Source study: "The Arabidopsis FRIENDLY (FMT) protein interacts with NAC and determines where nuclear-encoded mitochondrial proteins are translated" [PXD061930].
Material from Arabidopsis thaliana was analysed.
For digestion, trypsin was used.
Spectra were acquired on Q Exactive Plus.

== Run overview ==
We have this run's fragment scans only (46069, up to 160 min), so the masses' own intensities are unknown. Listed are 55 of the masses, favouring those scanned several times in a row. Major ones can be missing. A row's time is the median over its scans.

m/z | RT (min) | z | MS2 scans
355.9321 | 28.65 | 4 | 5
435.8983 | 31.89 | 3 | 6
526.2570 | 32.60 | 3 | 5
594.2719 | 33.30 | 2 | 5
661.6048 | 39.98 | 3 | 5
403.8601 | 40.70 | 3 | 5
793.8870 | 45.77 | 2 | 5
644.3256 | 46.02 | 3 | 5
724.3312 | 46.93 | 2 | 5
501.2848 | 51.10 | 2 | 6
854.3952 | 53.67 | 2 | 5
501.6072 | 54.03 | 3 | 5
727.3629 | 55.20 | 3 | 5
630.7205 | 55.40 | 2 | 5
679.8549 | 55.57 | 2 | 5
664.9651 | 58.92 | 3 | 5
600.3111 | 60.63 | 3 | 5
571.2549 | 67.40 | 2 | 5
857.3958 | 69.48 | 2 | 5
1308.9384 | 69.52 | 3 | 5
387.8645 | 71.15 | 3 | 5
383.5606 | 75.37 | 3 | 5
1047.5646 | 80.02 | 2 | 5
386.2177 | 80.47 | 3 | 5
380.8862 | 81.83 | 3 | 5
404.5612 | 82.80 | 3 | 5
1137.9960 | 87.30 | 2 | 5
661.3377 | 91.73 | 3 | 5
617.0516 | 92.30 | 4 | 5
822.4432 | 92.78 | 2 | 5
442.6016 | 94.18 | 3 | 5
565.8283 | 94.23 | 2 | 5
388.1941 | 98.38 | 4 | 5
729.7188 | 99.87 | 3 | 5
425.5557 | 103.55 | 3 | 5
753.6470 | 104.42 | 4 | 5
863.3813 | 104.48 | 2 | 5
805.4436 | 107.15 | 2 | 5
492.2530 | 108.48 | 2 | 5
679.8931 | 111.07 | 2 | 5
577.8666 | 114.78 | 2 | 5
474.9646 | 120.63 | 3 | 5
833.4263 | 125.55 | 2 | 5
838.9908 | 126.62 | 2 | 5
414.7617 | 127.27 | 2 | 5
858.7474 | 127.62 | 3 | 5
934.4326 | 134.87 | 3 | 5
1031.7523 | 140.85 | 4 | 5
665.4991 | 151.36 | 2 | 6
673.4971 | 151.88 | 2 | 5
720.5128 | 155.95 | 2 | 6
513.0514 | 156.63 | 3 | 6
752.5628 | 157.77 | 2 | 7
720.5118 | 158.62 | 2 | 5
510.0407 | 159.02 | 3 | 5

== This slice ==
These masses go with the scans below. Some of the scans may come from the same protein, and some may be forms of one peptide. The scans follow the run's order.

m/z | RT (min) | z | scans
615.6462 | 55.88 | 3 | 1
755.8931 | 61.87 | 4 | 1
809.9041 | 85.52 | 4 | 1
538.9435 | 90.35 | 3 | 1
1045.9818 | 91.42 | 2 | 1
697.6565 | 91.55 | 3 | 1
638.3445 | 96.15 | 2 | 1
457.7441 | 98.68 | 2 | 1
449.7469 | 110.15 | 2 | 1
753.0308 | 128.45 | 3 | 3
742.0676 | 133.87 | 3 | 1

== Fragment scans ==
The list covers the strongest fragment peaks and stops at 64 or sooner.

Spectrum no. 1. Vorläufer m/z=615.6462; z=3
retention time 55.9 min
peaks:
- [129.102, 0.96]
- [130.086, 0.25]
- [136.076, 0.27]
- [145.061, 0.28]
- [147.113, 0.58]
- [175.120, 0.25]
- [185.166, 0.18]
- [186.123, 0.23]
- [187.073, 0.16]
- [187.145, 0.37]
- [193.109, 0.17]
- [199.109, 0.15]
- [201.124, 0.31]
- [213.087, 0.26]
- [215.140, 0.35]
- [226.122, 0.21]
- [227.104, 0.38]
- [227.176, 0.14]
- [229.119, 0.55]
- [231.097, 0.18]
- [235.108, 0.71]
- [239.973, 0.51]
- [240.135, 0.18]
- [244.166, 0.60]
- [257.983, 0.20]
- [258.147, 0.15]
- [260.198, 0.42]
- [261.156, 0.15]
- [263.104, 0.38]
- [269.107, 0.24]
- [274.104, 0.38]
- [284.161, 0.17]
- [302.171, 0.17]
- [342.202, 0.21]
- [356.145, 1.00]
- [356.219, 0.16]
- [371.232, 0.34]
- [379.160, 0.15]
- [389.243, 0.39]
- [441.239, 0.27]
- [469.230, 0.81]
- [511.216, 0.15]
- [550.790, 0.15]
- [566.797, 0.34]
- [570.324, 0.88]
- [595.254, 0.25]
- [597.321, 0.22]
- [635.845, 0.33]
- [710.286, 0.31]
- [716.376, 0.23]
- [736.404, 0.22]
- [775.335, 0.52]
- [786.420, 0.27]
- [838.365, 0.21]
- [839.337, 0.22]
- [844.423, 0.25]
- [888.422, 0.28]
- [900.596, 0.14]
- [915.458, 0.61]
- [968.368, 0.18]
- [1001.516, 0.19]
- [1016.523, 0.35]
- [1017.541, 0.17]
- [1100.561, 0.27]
Leading candidate: SGETSLAVGKTEDPTQPK, 0.90
Assigned peaks: 129.102 [y1-H2O+]; 570.324 [y5+]; 915.458 [y8+]; 244.166 [y2+]; 147.113 [y1+]; 274.104 [b3+]; 371.232 [int SLAV]; 635.845 [y12++]; 145.061 [b2+]; 786.420 [y15++]; 1100.561 [y10+]; 130.086 [y1-NH3+]; 284.161 [int TSL-H2O]; 302.171 [int TSL]; 550.790 [y10++]

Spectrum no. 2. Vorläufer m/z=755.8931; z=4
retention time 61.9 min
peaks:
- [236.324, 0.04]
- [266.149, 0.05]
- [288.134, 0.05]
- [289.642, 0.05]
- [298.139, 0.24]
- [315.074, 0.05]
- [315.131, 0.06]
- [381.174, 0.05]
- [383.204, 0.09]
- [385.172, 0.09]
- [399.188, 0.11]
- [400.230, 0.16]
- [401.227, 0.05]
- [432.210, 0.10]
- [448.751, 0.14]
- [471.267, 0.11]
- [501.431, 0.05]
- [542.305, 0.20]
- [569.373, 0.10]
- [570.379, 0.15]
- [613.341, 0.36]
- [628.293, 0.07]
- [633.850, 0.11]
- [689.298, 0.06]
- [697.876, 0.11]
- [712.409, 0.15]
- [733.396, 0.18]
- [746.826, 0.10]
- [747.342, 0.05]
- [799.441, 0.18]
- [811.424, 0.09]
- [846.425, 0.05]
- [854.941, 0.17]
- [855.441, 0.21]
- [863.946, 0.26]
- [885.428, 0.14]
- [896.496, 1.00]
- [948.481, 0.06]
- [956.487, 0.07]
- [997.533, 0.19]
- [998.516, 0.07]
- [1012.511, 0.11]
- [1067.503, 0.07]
Leading candidate: KQQQQRPATTVAGASSSPAETPSVAAAPQR, 0.90
Assigned peaks: 896.496 [y9+]; 613.341 [y6+]; 863.946 [b17++]; 298.139 [int PAE]; 855.441 [b17-H2O++ isotope]; 542.305 [y5+]; 997.533 [y10+]; 733.396 [b14++]; 799.441 [y8+]; 854.941 [b17-H2O++]; 400.230 [y3+]; 712.409 [y7+]; 448.751 [y9++]; 633.850 [b11++]; 1012.511 [b20++]; 471.267 [y4+]; 697.876 [b13++]; 399.188 [int PAET]; 383.204 [y3-NH3+]; 385.172 [int SPAE]; 811.424 [b16-H2O++]

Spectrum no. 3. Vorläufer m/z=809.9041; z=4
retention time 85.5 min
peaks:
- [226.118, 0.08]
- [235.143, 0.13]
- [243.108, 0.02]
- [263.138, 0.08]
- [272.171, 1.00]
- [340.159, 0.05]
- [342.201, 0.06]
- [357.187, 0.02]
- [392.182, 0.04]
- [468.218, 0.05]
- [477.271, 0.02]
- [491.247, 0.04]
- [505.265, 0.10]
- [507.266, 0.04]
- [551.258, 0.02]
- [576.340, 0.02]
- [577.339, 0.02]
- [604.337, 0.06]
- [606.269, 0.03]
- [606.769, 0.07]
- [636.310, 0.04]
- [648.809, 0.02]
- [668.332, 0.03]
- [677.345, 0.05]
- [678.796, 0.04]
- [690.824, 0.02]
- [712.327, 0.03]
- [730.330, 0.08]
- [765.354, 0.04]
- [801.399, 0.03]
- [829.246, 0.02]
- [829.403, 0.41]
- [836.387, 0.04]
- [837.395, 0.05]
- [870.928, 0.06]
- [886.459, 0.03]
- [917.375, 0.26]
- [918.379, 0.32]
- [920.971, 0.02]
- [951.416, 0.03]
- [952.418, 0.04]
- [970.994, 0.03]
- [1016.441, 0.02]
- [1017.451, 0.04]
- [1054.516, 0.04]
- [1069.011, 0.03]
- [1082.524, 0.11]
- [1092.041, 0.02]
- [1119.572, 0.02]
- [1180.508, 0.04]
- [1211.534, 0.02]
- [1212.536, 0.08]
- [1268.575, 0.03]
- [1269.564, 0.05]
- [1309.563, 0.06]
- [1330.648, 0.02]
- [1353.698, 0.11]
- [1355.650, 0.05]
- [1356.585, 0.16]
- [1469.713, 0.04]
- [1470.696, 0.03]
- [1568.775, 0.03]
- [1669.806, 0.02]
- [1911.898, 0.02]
Leading candidate: KPSESNSVPQNQTVSNSVPHNQTYILDPR, 0.90
Assigned peaks: 272.171 [y2+]; 829.403 [b8+]; 1353.698 [y11+]; 505.265 [int YILD]; 226.118 [int PQ]; 730.330 [b7+]; 342.201 [int ILD]; 870.928 [y15++]; 468.218 [int PQNQ]; 340.159 [int PQN]; 677.345 [y11++]; 1054.516 [b10+]; 712.327 [b7-H2O+]; 668.332 [y11-H2O++]; 970.994 [y17++]; 1119.572 [y9+]; 243.108 [int QN]; 648.809 [b12++]; 1092.041 [y19++]; 690.824 [b13-NH3++]
Further peaks fit a co-eluting peptide: YVSGPYDAEEGFQR/2 at m/z 809.36, with 263.138 [b2+]; 507.266 [y4+]; 636.310 [y5+]; 765.354 [y6+]; 836.387 [y7+]; 951.416 [y8+]; 1211.534 [y10+]

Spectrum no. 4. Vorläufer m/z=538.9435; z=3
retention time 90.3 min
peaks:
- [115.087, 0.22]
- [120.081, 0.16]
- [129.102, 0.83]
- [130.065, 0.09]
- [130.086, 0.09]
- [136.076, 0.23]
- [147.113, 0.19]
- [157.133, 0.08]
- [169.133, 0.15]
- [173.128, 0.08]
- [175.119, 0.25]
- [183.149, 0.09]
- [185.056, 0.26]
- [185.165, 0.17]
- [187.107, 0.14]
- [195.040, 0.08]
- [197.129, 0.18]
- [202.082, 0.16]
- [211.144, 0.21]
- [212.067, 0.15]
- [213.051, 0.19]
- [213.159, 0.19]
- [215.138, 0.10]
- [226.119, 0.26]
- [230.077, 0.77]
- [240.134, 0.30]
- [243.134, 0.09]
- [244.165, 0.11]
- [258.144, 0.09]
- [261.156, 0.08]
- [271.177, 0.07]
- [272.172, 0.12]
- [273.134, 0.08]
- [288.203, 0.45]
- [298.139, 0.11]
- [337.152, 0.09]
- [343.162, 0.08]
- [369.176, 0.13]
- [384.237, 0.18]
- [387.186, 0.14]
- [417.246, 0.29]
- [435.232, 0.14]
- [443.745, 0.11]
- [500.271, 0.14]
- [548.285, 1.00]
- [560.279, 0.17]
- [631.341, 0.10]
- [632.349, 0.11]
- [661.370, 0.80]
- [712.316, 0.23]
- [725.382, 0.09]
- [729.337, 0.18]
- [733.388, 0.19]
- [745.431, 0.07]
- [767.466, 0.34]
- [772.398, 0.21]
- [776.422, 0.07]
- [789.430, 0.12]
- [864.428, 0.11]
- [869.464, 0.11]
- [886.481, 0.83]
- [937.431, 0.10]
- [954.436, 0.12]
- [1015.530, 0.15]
Leading candidate: DNLEKEPQIMELR, 0.99
Assigned peaks: 548.285 [y4+]; 886.481 [y7+]; 661.370 [y5+]; 230.077 [b2+]; 288.203 [y2+]; 240.134 [int EK-H2O]; 417.246 [y3+]; 226.119 [int PQ]; 175.119 [y1+]; 712.316 [b6-NH3+]; 772.398 [y6-NH3+]; 213.051 [b2-NH3+]; 729.337 [b6+]; 202.082 [a2+]; 1015.530 [y8+]; 212.067 [b2-H2O+]; 435.232 [y7-NH3++]; 500.271 [int LEKE]; 387.186 [int EKE]; 369.176 [int EKE-H2O]; 789.430 [y6+]; 443.745 [y7++]; 937.431 [b8-NH3+]; 215.138 [int LE-CO]; 258.144 [int EK]; 243.134 [int LE]; 343.162 [b3+]; 271.177 [y2-NH3+]

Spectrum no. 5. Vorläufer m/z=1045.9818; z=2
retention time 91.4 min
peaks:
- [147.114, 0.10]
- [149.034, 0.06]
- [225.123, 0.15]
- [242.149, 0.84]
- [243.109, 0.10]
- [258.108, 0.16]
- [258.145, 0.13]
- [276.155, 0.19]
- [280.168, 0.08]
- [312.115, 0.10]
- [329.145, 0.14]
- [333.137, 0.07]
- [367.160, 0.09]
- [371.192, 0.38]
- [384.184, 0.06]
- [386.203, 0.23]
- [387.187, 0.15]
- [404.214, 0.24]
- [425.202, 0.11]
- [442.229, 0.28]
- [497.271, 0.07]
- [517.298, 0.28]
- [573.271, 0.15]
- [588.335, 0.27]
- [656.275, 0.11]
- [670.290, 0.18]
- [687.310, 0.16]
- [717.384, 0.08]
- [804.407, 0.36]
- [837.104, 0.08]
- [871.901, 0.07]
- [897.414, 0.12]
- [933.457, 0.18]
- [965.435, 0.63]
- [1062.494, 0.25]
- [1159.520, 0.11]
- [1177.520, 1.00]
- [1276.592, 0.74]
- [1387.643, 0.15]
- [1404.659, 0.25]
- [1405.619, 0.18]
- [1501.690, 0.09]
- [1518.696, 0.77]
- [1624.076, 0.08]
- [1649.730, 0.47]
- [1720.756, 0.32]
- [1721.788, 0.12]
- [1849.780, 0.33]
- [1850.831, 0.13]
Leading candidate: LQEAMNQVDEESEALQEK, 0.99
Assigned peaks: 1177.520 [y10+]; 242.149 [b2+]; 1518.696 [y13+]; 1276.592 [y11+]; 1649.730 [y14+]; 371.192 [b3+]; 804.407 [y7+]; 1720.756 [y15+]; 517.298 [y4+]; 442.229 [b4+]; 588.335 [y5+]; 1062.494 [y9+]; 1404.659 [y12+]; 404.214 [y3+]; 386.203 [y3-H2O+]; 276.155 [y2+]; 933.457 [y8+]; 670.290 [b6-NH3+]; 687.310 [b6+]; 258.108 [int QE]; 573.271 [b5+]; 225.123 [b2-NH3+]; 387.187 [y3-NH3+]; 329.145 [int QEA]; 258.145 [y2-H2O+]; 897.414 [b8-NH3+]; 425.202 [b4-NH3+]; 1159.520 [y10-H2O+]; 243.109 [int NQ]; 147.114 [y1+]; 717.384 [y6+]

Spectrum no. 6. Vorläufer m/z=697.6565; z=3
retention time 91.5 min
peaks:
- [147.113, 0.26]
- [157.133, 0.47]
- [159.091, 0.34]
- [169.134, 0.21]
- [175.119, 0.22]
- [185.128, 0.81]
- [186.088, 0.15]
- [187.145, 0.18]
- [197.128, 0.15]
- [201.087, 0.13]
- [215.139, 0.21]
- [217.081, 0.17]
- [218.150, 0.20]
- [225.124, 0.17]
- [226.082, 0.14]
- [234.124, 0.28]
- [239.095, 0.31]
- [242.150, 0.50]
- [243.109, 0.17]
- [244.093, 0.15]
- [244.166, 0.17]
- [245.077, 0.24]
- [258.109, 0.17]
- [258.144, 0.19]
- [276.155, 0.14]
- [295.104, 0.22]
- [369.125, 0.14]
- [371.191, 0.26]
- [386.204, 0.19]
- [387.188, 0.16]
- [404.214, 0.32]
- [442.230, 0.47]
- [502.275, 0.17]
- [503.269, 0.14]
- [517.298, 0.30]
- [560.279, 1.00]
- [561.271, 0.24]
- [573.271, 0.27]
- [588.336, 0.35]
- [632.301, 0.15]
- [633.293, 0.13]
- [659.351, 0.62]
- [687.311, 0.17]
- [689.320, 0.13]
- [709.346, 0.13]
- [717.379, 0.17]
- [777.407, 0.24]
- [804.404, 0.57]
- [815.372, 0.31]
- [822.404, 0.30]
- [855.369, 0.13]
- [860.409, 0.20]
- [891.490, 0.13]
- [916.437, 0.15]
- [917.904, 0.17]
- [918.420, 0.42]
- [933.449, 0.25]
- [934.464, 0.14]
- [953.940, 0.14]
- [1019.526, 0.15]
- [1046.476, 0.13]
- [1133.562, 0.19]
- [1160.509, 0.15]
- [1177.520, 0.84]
Same neutral mass as scan 5, in a different charge state and at about the same time. Shared peaks include that scan's y2+, y3+, y4+, y5+, y6+, y7+, y8+ and y10+.
Leading candidate: LQEAMNQVDEESEALQEK, 0.99
Assigned peaks: 1177.520 [y10+]; 804.404 [y7+]; 242.150 [b2+]; 442.230 [b4+]; 588.336 [y5+]; 404.214 [y3+]; 815.372 [b7+]; 517.298 [y4+]; 573.271 [b5+]; 147.113 [y1+]; 371.191 [b3+]; 933.449 [y8+]; 258.144 [y2-H2O+]; 386.204 [y3-H2O+]; 687.311 [b6+]; 717.379 [y6+]; 225.124 [b2-NH3+]; 387.188 [y3-NH3+]; 276.155 [y2+]

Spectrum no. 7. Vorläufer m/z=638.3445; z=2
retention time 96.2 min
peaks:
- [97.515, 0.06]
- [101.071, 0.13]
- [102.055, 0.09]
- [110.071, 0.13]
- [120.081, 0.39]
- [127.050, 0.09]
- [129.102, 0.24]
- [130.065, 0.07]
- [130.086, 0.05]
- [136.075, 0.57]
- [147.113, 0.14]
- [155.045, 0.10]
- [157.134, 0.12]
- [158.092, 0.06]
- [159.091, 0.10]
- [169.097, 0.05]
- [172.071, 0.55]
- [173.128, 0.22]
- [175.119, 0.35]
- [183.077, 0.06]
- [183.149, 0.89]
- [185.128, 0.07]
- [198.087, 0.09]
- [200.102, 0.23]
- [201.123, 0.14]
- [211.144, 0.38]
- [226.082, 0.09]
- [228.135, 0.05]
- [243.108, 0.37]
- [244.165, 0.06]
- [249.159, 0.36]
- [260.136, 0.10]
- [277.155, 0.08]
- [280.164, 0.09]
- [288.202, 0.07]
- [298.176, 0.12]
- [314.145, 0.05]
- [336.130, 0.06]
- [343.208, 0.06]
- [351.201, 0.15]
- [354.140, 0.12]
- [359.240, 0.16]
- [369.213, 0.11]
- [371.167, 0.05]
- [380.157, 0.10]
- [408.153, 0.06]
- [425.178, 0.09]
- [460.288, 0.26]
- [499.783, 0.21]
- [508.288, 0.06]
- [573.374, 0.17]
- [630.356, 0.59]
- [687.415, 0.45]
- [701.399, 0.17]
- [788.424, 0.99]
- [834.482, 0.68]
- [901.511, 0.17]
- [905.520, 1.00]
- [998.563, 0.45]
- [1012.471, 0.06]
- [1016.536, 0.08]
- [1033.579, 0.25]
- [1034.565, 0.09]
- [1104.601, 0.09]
Leading candidate: GNAQAFNLTALR, 0.99
Assigned peaks: 905.520 [y8+]; 834.482 [y7+]; 172.071 [b2+]; 687.415 [y6+]; 120.081 [imm F]; 243.108 [b3+]; 175.119 [y1+]; 460.288 [y4+]; 1033.579 [y9+]; 200.102 [int AQ]; 573.374 [y5+]; 359.240 [y3+]; 101.071 [imm Q]; 157.134 [int AL-CO]; 354.140 [b4-NH3+]; 155.045 [b2-NH3+]; 226.082 [b3-NH3+]; 425.178 [b5-NH3+]; 288.202 [y2+]; 185.128 [int AL]; 508.288 [y9-H2O++]; 158.092 [y1-NH3+]; 314.145 [int NAQ]; 228.135 [int NL]; 371.167 [b4+]

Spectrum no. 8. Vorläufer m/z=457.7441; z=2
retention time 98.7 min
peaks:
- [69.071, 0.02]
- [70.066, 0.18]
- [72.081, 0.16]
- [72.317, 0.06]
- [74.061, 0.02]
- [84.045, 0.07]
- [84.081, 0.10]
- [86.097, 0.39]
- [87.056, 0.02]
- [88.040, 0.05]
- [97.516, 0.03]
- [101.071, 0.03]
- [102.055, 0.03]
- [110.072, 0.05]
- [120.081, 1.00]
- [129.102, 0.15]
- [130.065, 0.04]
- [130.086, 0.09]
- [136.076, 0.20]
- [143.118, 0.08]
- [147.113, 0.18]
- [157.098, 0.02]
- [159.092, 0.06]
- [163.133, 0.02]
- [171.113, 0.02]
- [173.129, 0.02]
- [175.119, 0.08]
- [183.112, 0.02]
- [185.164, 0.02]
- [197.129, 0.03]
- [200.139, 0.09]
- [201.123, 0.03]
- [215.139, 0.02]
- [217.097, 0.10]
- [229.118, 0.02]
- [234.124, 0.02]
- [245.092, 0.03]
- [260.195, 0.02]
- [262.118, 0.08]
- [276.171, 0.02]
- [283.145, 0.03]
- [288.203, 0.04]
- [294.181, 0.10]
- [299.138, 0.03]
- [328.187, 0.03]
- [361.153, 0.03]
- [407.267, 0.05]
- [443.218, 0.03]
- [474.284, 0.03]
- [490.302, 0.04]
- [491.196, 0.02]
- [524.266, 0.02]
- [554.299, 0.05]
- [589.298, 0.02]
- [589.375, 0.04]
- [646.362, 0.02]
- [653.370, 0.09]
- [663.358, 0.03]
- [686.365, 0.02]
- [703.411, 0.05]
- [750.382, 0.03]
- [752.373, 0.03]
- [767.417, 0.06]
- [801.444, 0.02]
Leading candidate: FNVM[Oxidation]LFK, 0.99
Assigned peaks: 120.081 [imm F]; 86.097 [imm L/I]; 147.113 [y1+]; 72.081 [imm V]; 129.102 [y1-H2O+]; 294.181 [y2+]; 84.081 [imm K-NH3]; 130.086 [y1-NH3+]; 653.370 [y5+]; 262.118 [b2+]; 767.417 [y6+]; 554.299 [y4+]; 703.411 [y6-CH4SO+]; 407.267 [y3+]; 490.302 [y4-CH4SO+]; 589.375 [y5-CH4SO+]; 245.092 [b2-NH3+]; 750.382 [y6-NH3+]; 361.153 [int NVM[Oxidation]]; 234.124 [a2+]; 491.196 [b4-NH3+]; 87.056 [imm N]; 276.171 [y2-H2O+]

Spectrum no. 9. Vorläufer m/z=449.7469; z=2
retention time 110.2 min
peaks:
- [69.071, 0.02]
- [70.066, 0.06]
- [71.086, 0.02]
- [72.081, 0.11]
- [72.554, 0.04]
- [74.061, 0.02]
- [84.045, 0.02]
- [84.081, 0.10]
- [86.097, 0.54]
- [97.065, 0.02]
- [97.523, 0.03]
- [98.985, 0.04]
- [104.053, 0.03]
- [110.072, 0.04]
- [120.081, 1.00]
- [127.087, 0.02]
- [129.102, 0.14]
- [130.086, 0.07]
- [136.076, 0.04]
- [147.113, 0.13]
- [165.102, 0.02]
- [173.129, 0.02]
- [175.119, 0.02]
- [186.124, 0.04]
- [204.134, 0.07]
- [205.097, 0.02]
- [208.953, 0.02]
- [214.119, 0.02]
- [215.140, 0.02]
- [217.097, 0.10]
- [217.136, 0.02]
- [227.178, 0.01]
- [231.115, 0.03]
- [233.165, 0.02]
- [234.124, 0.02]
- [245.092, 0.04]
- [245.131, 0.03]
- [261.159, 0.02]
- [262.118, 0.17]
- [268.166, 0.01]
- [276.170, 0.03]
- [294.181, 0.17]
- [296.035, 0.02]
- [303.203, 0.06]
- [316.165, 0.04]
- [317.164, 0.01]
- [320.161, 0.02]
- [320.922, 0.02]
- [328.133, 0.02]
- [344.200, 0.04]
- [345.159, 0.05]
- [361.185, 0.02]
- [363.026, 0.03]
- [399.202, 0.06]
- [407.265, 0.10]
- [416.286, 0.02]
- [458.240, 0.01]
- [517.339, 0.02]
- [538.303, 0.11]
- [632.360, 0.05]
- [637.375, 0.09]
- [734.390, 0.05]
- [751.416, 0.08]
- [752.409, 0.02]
Compared with scan 8, this peptide measures about 15.99 Da lighter. Recurring here: scan 8's b2+, y1+, y2+ and y3+. Shifted by that mass: scan 8's y4+ to 538.303, y5+ to 637.375, y6+ to 751.416.
Leading candidate: FNVMLFK, 0.99
Assigned peaks: 120.081 [imm F]; 86.097 [imm L/I]; 294.181 [y2+]; 262.118 [b2+]; 129.102 [y1-H2O+]; 147.113 [y1+]; 72.081 [imm V]; 538.303 [y4+]; 84.081 [imm K-NH3]; 407.265 [y3+]; 637.375 [y5+]; 751.416 [y6+]; 130.086 [y1-NH3+]; 345.159 [int NVM]; 734.390 [y6-NH3+]; 344.200 [int VML]; 186.124 [int NV-CO]; 245.092 [b2-NH3+]; 231.115 [int VM]; 104.053 [imm M]; 276.170 [y2-H2O+]; 245.131 [int ML]; 233.165 [int LF-CO]; 234.124 [a2+]; 261.159 [int LF]; 361.185 [b3+]; 214.119 [int NV]; 217.136 [int ML-CO]; 458.240 [int NVML]

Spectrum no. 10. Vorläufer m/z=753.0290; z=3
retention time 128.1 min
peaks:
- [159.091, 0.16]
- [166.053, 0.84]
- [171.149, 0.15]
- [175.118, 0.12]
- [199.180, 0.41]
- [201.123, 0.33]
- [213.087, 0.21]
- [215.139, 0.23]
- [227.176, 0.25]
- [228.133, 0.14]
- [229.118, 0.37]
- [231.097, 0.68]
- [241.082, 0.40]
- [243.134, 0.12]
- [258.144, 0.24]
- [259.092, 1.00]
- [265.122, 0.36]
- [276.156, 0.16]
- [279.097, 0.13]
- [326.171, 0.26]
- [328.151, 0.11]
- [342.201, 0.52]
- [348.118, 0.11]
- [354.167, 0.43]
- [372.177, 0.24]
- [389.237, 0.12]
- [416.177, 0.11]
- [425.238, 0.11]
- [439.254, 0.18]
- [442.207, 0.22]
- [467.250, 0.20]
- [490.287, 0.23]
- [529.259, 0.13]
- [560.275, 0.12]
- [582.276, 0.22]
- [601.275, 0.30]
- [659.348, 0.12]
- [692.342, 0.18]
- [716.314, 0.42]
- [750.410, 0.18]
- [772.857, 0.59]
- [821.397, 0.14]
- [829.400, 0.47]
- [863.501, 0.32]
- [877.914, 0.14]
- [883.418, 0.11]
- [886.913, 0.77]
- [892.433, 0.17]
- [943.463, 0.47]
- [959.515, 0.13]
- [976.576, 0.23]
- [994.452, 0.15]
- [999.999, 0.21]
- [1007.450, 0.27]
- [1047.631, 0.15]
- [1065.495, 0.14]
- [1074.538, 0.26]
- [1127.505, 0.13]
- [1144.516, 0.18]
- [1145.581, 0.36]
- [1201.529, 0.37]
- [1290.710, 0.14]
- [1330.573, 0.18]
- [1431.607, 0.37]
Leading candidate: EEIIDLLTEGHDAESDTLEK, 0.99
Assigned peaks: 259.092 [b2+]; 886.913 [y16++]; 231.097 [a2+]; 772.857 [y14++]; 342.201 [int IID]; 829.400 [y15++]; 943.463 [y17++]; 354.167 [b3-H2O+]; 716.314 [y13++]; 199.180 [int II-CO]; 241.082 [b2-H2O+]; 1201.529 [y11+]; 1431.607 [y13+]; 229.118 [int ID]; 201.123 [int ID-CO]; 601.275 [y11++]; 1007.450 [y9+]; 227.176 [int II]; 258.144 [y2-H2O+]; 372.177 [b3+]; 215.139 [int LT]; 490.287 [y4+]; 582.276 [b5-H2O+]; 999.999 [y18++]; 467.250 [b4-H2O+]; 1330.573 [y12+]; 692.342 [y6+]; 1144.516 [y10+]; 892.433 [y8+]; 276.156 [y2+]; 877.914 [y16-H2O++]; 821.397 [y7+]; 389.237 [y3+]; 243.134 [int EI]

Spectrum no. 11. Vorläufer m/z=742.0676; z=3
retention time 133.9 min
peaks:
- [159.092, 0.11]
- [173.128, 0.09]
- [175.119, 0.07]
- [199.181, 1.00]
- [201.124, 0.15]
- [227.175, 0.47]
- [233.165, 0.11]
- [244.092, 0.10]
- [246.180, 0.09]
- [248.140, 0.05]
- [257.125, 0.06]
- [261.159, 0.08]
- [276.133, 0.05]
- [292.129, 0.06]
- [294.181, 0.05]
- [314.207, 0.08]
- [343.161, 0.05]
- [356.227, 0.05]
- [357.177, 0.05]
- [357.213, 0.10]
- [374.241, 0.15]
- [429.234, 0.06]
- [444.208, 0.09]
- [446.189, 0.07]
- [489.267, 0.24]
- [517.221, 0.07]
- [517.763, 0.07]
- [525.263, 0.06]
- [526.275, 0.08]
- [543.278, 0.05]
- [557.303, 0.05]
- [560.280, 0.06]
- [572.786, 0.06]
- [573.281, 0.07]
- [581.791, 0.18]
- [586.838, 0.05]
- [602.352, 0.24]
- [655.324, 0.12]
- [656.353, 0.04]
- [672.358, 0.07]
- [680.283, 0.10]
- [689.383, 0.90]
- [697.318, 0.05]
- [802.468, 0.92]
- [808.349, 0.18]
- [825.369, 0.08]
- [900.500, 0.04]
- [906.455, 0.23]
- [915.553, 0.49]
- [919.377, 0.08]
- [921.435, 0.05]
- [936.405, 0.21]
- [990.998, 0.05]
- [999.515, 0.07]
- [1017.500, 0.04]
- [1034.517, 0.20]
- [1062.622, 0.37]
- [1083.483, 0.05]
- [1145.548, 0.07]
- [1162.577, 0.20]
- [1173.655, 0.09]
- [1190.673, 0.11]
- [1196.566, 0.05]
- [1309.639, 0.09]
Leading candidate: LLSDKDAYQQFLLSLDQVK, 0.99
Assigned peaks: 199.181 [a2+]; 802.468 [y7+]; 689.383 [y6+]; 915.553 [y8+]; 227.175 [b2+]; 1062.622 [y9+]; 489.267 [y4+]; 602.352 [y5+]; 906.455 [b8+]; 1162.577 [b10+]; 1034.517 [b9+]; 581.791 [b10++]; 374.241 [y3+]; 201.124 [int LS]; 655.324 [b11++]; 1190.673 [y10+]; 233.165 [int FL-CO]; 357.213 [y3-NH3+]; 244.092 [int DQ]; 173.128 [int LS-CO]; 444.208 [int SLDQ]; 246.180 [y2+]; 1309.639 [b11+]; 1173.655 [y10-NH3+]; 261.159 [int FL]; 314.207 [b3+]; 573.281 [b10-NH3++]; 672.358 [b6+]; 517.763 [b9++]; 999.515 [y17++]; 446.189 [int SDKD]; 1145.548 [b10-NH3+]; 429.234 [b4+]; 572.786 [b10-H2O++]; 257.125 [int QQ]; 292.129 [int YQ]; 586.838 [y10-H2O++]; 356.227 [y3-H2O+]; 343.161 [int DQV]; 357.177 [int LDQ]; 248.140 [int QF-CO]; 990.998 [y17-NH3++]; 276.133 [int QF]; 1017.500 [b9-NH3+]

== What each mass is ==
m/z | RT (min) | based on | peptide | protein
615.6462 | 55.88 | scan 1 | SGETSLAVGKTEDPTQPK | FH7
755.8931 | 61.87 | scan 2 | KQQQQRPATTVAGASSSPAETPSVAAAPQR | FH7
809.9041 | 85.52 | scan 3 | KPSESNSVPQNQTVSNSVPHNQTYILDPR | FH7
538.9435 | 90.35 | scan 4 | DNLEKEPQIMELR | VPS37-1
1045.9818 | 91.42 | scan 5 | LQEAMNQVDEESEALQEK | VPS37-1
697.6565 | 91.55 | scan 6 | LQEAMNQVDEESEALQEK | VPS37-1
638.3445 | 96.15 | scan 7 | GNAQAFNLTALR | FH7
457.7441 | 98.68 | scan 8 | FNVM[Oxidation]LFK | FH7
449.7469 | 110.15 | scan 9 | FNVMLFK | FH7
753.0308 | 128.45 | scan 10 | EEIIDLLTEGHDAESDTLEK | FH7
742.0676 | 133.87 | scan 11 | LLSDKDAYQQFLLSLDQVK | VPS37-1

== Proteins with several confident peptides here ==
- Scans 1, 2, 3, 7, 8, 9 and 10: 6 peptides of Formin-like protein 7 (FH7, Q9XIE0). These scans cover residues 445-462, 506-534, 551-570, 615-621, 672-683 and 871-900 of its 929 residues.
- Scans 4, 5, 6 and 11: 3 peptides of Vacuolar protein-sorting-associated protein 37 homolog 1 (VPS37-1, Q9SCP9). These scans cover residues 73-91, 110-122 and 163-180 of its 217 residues.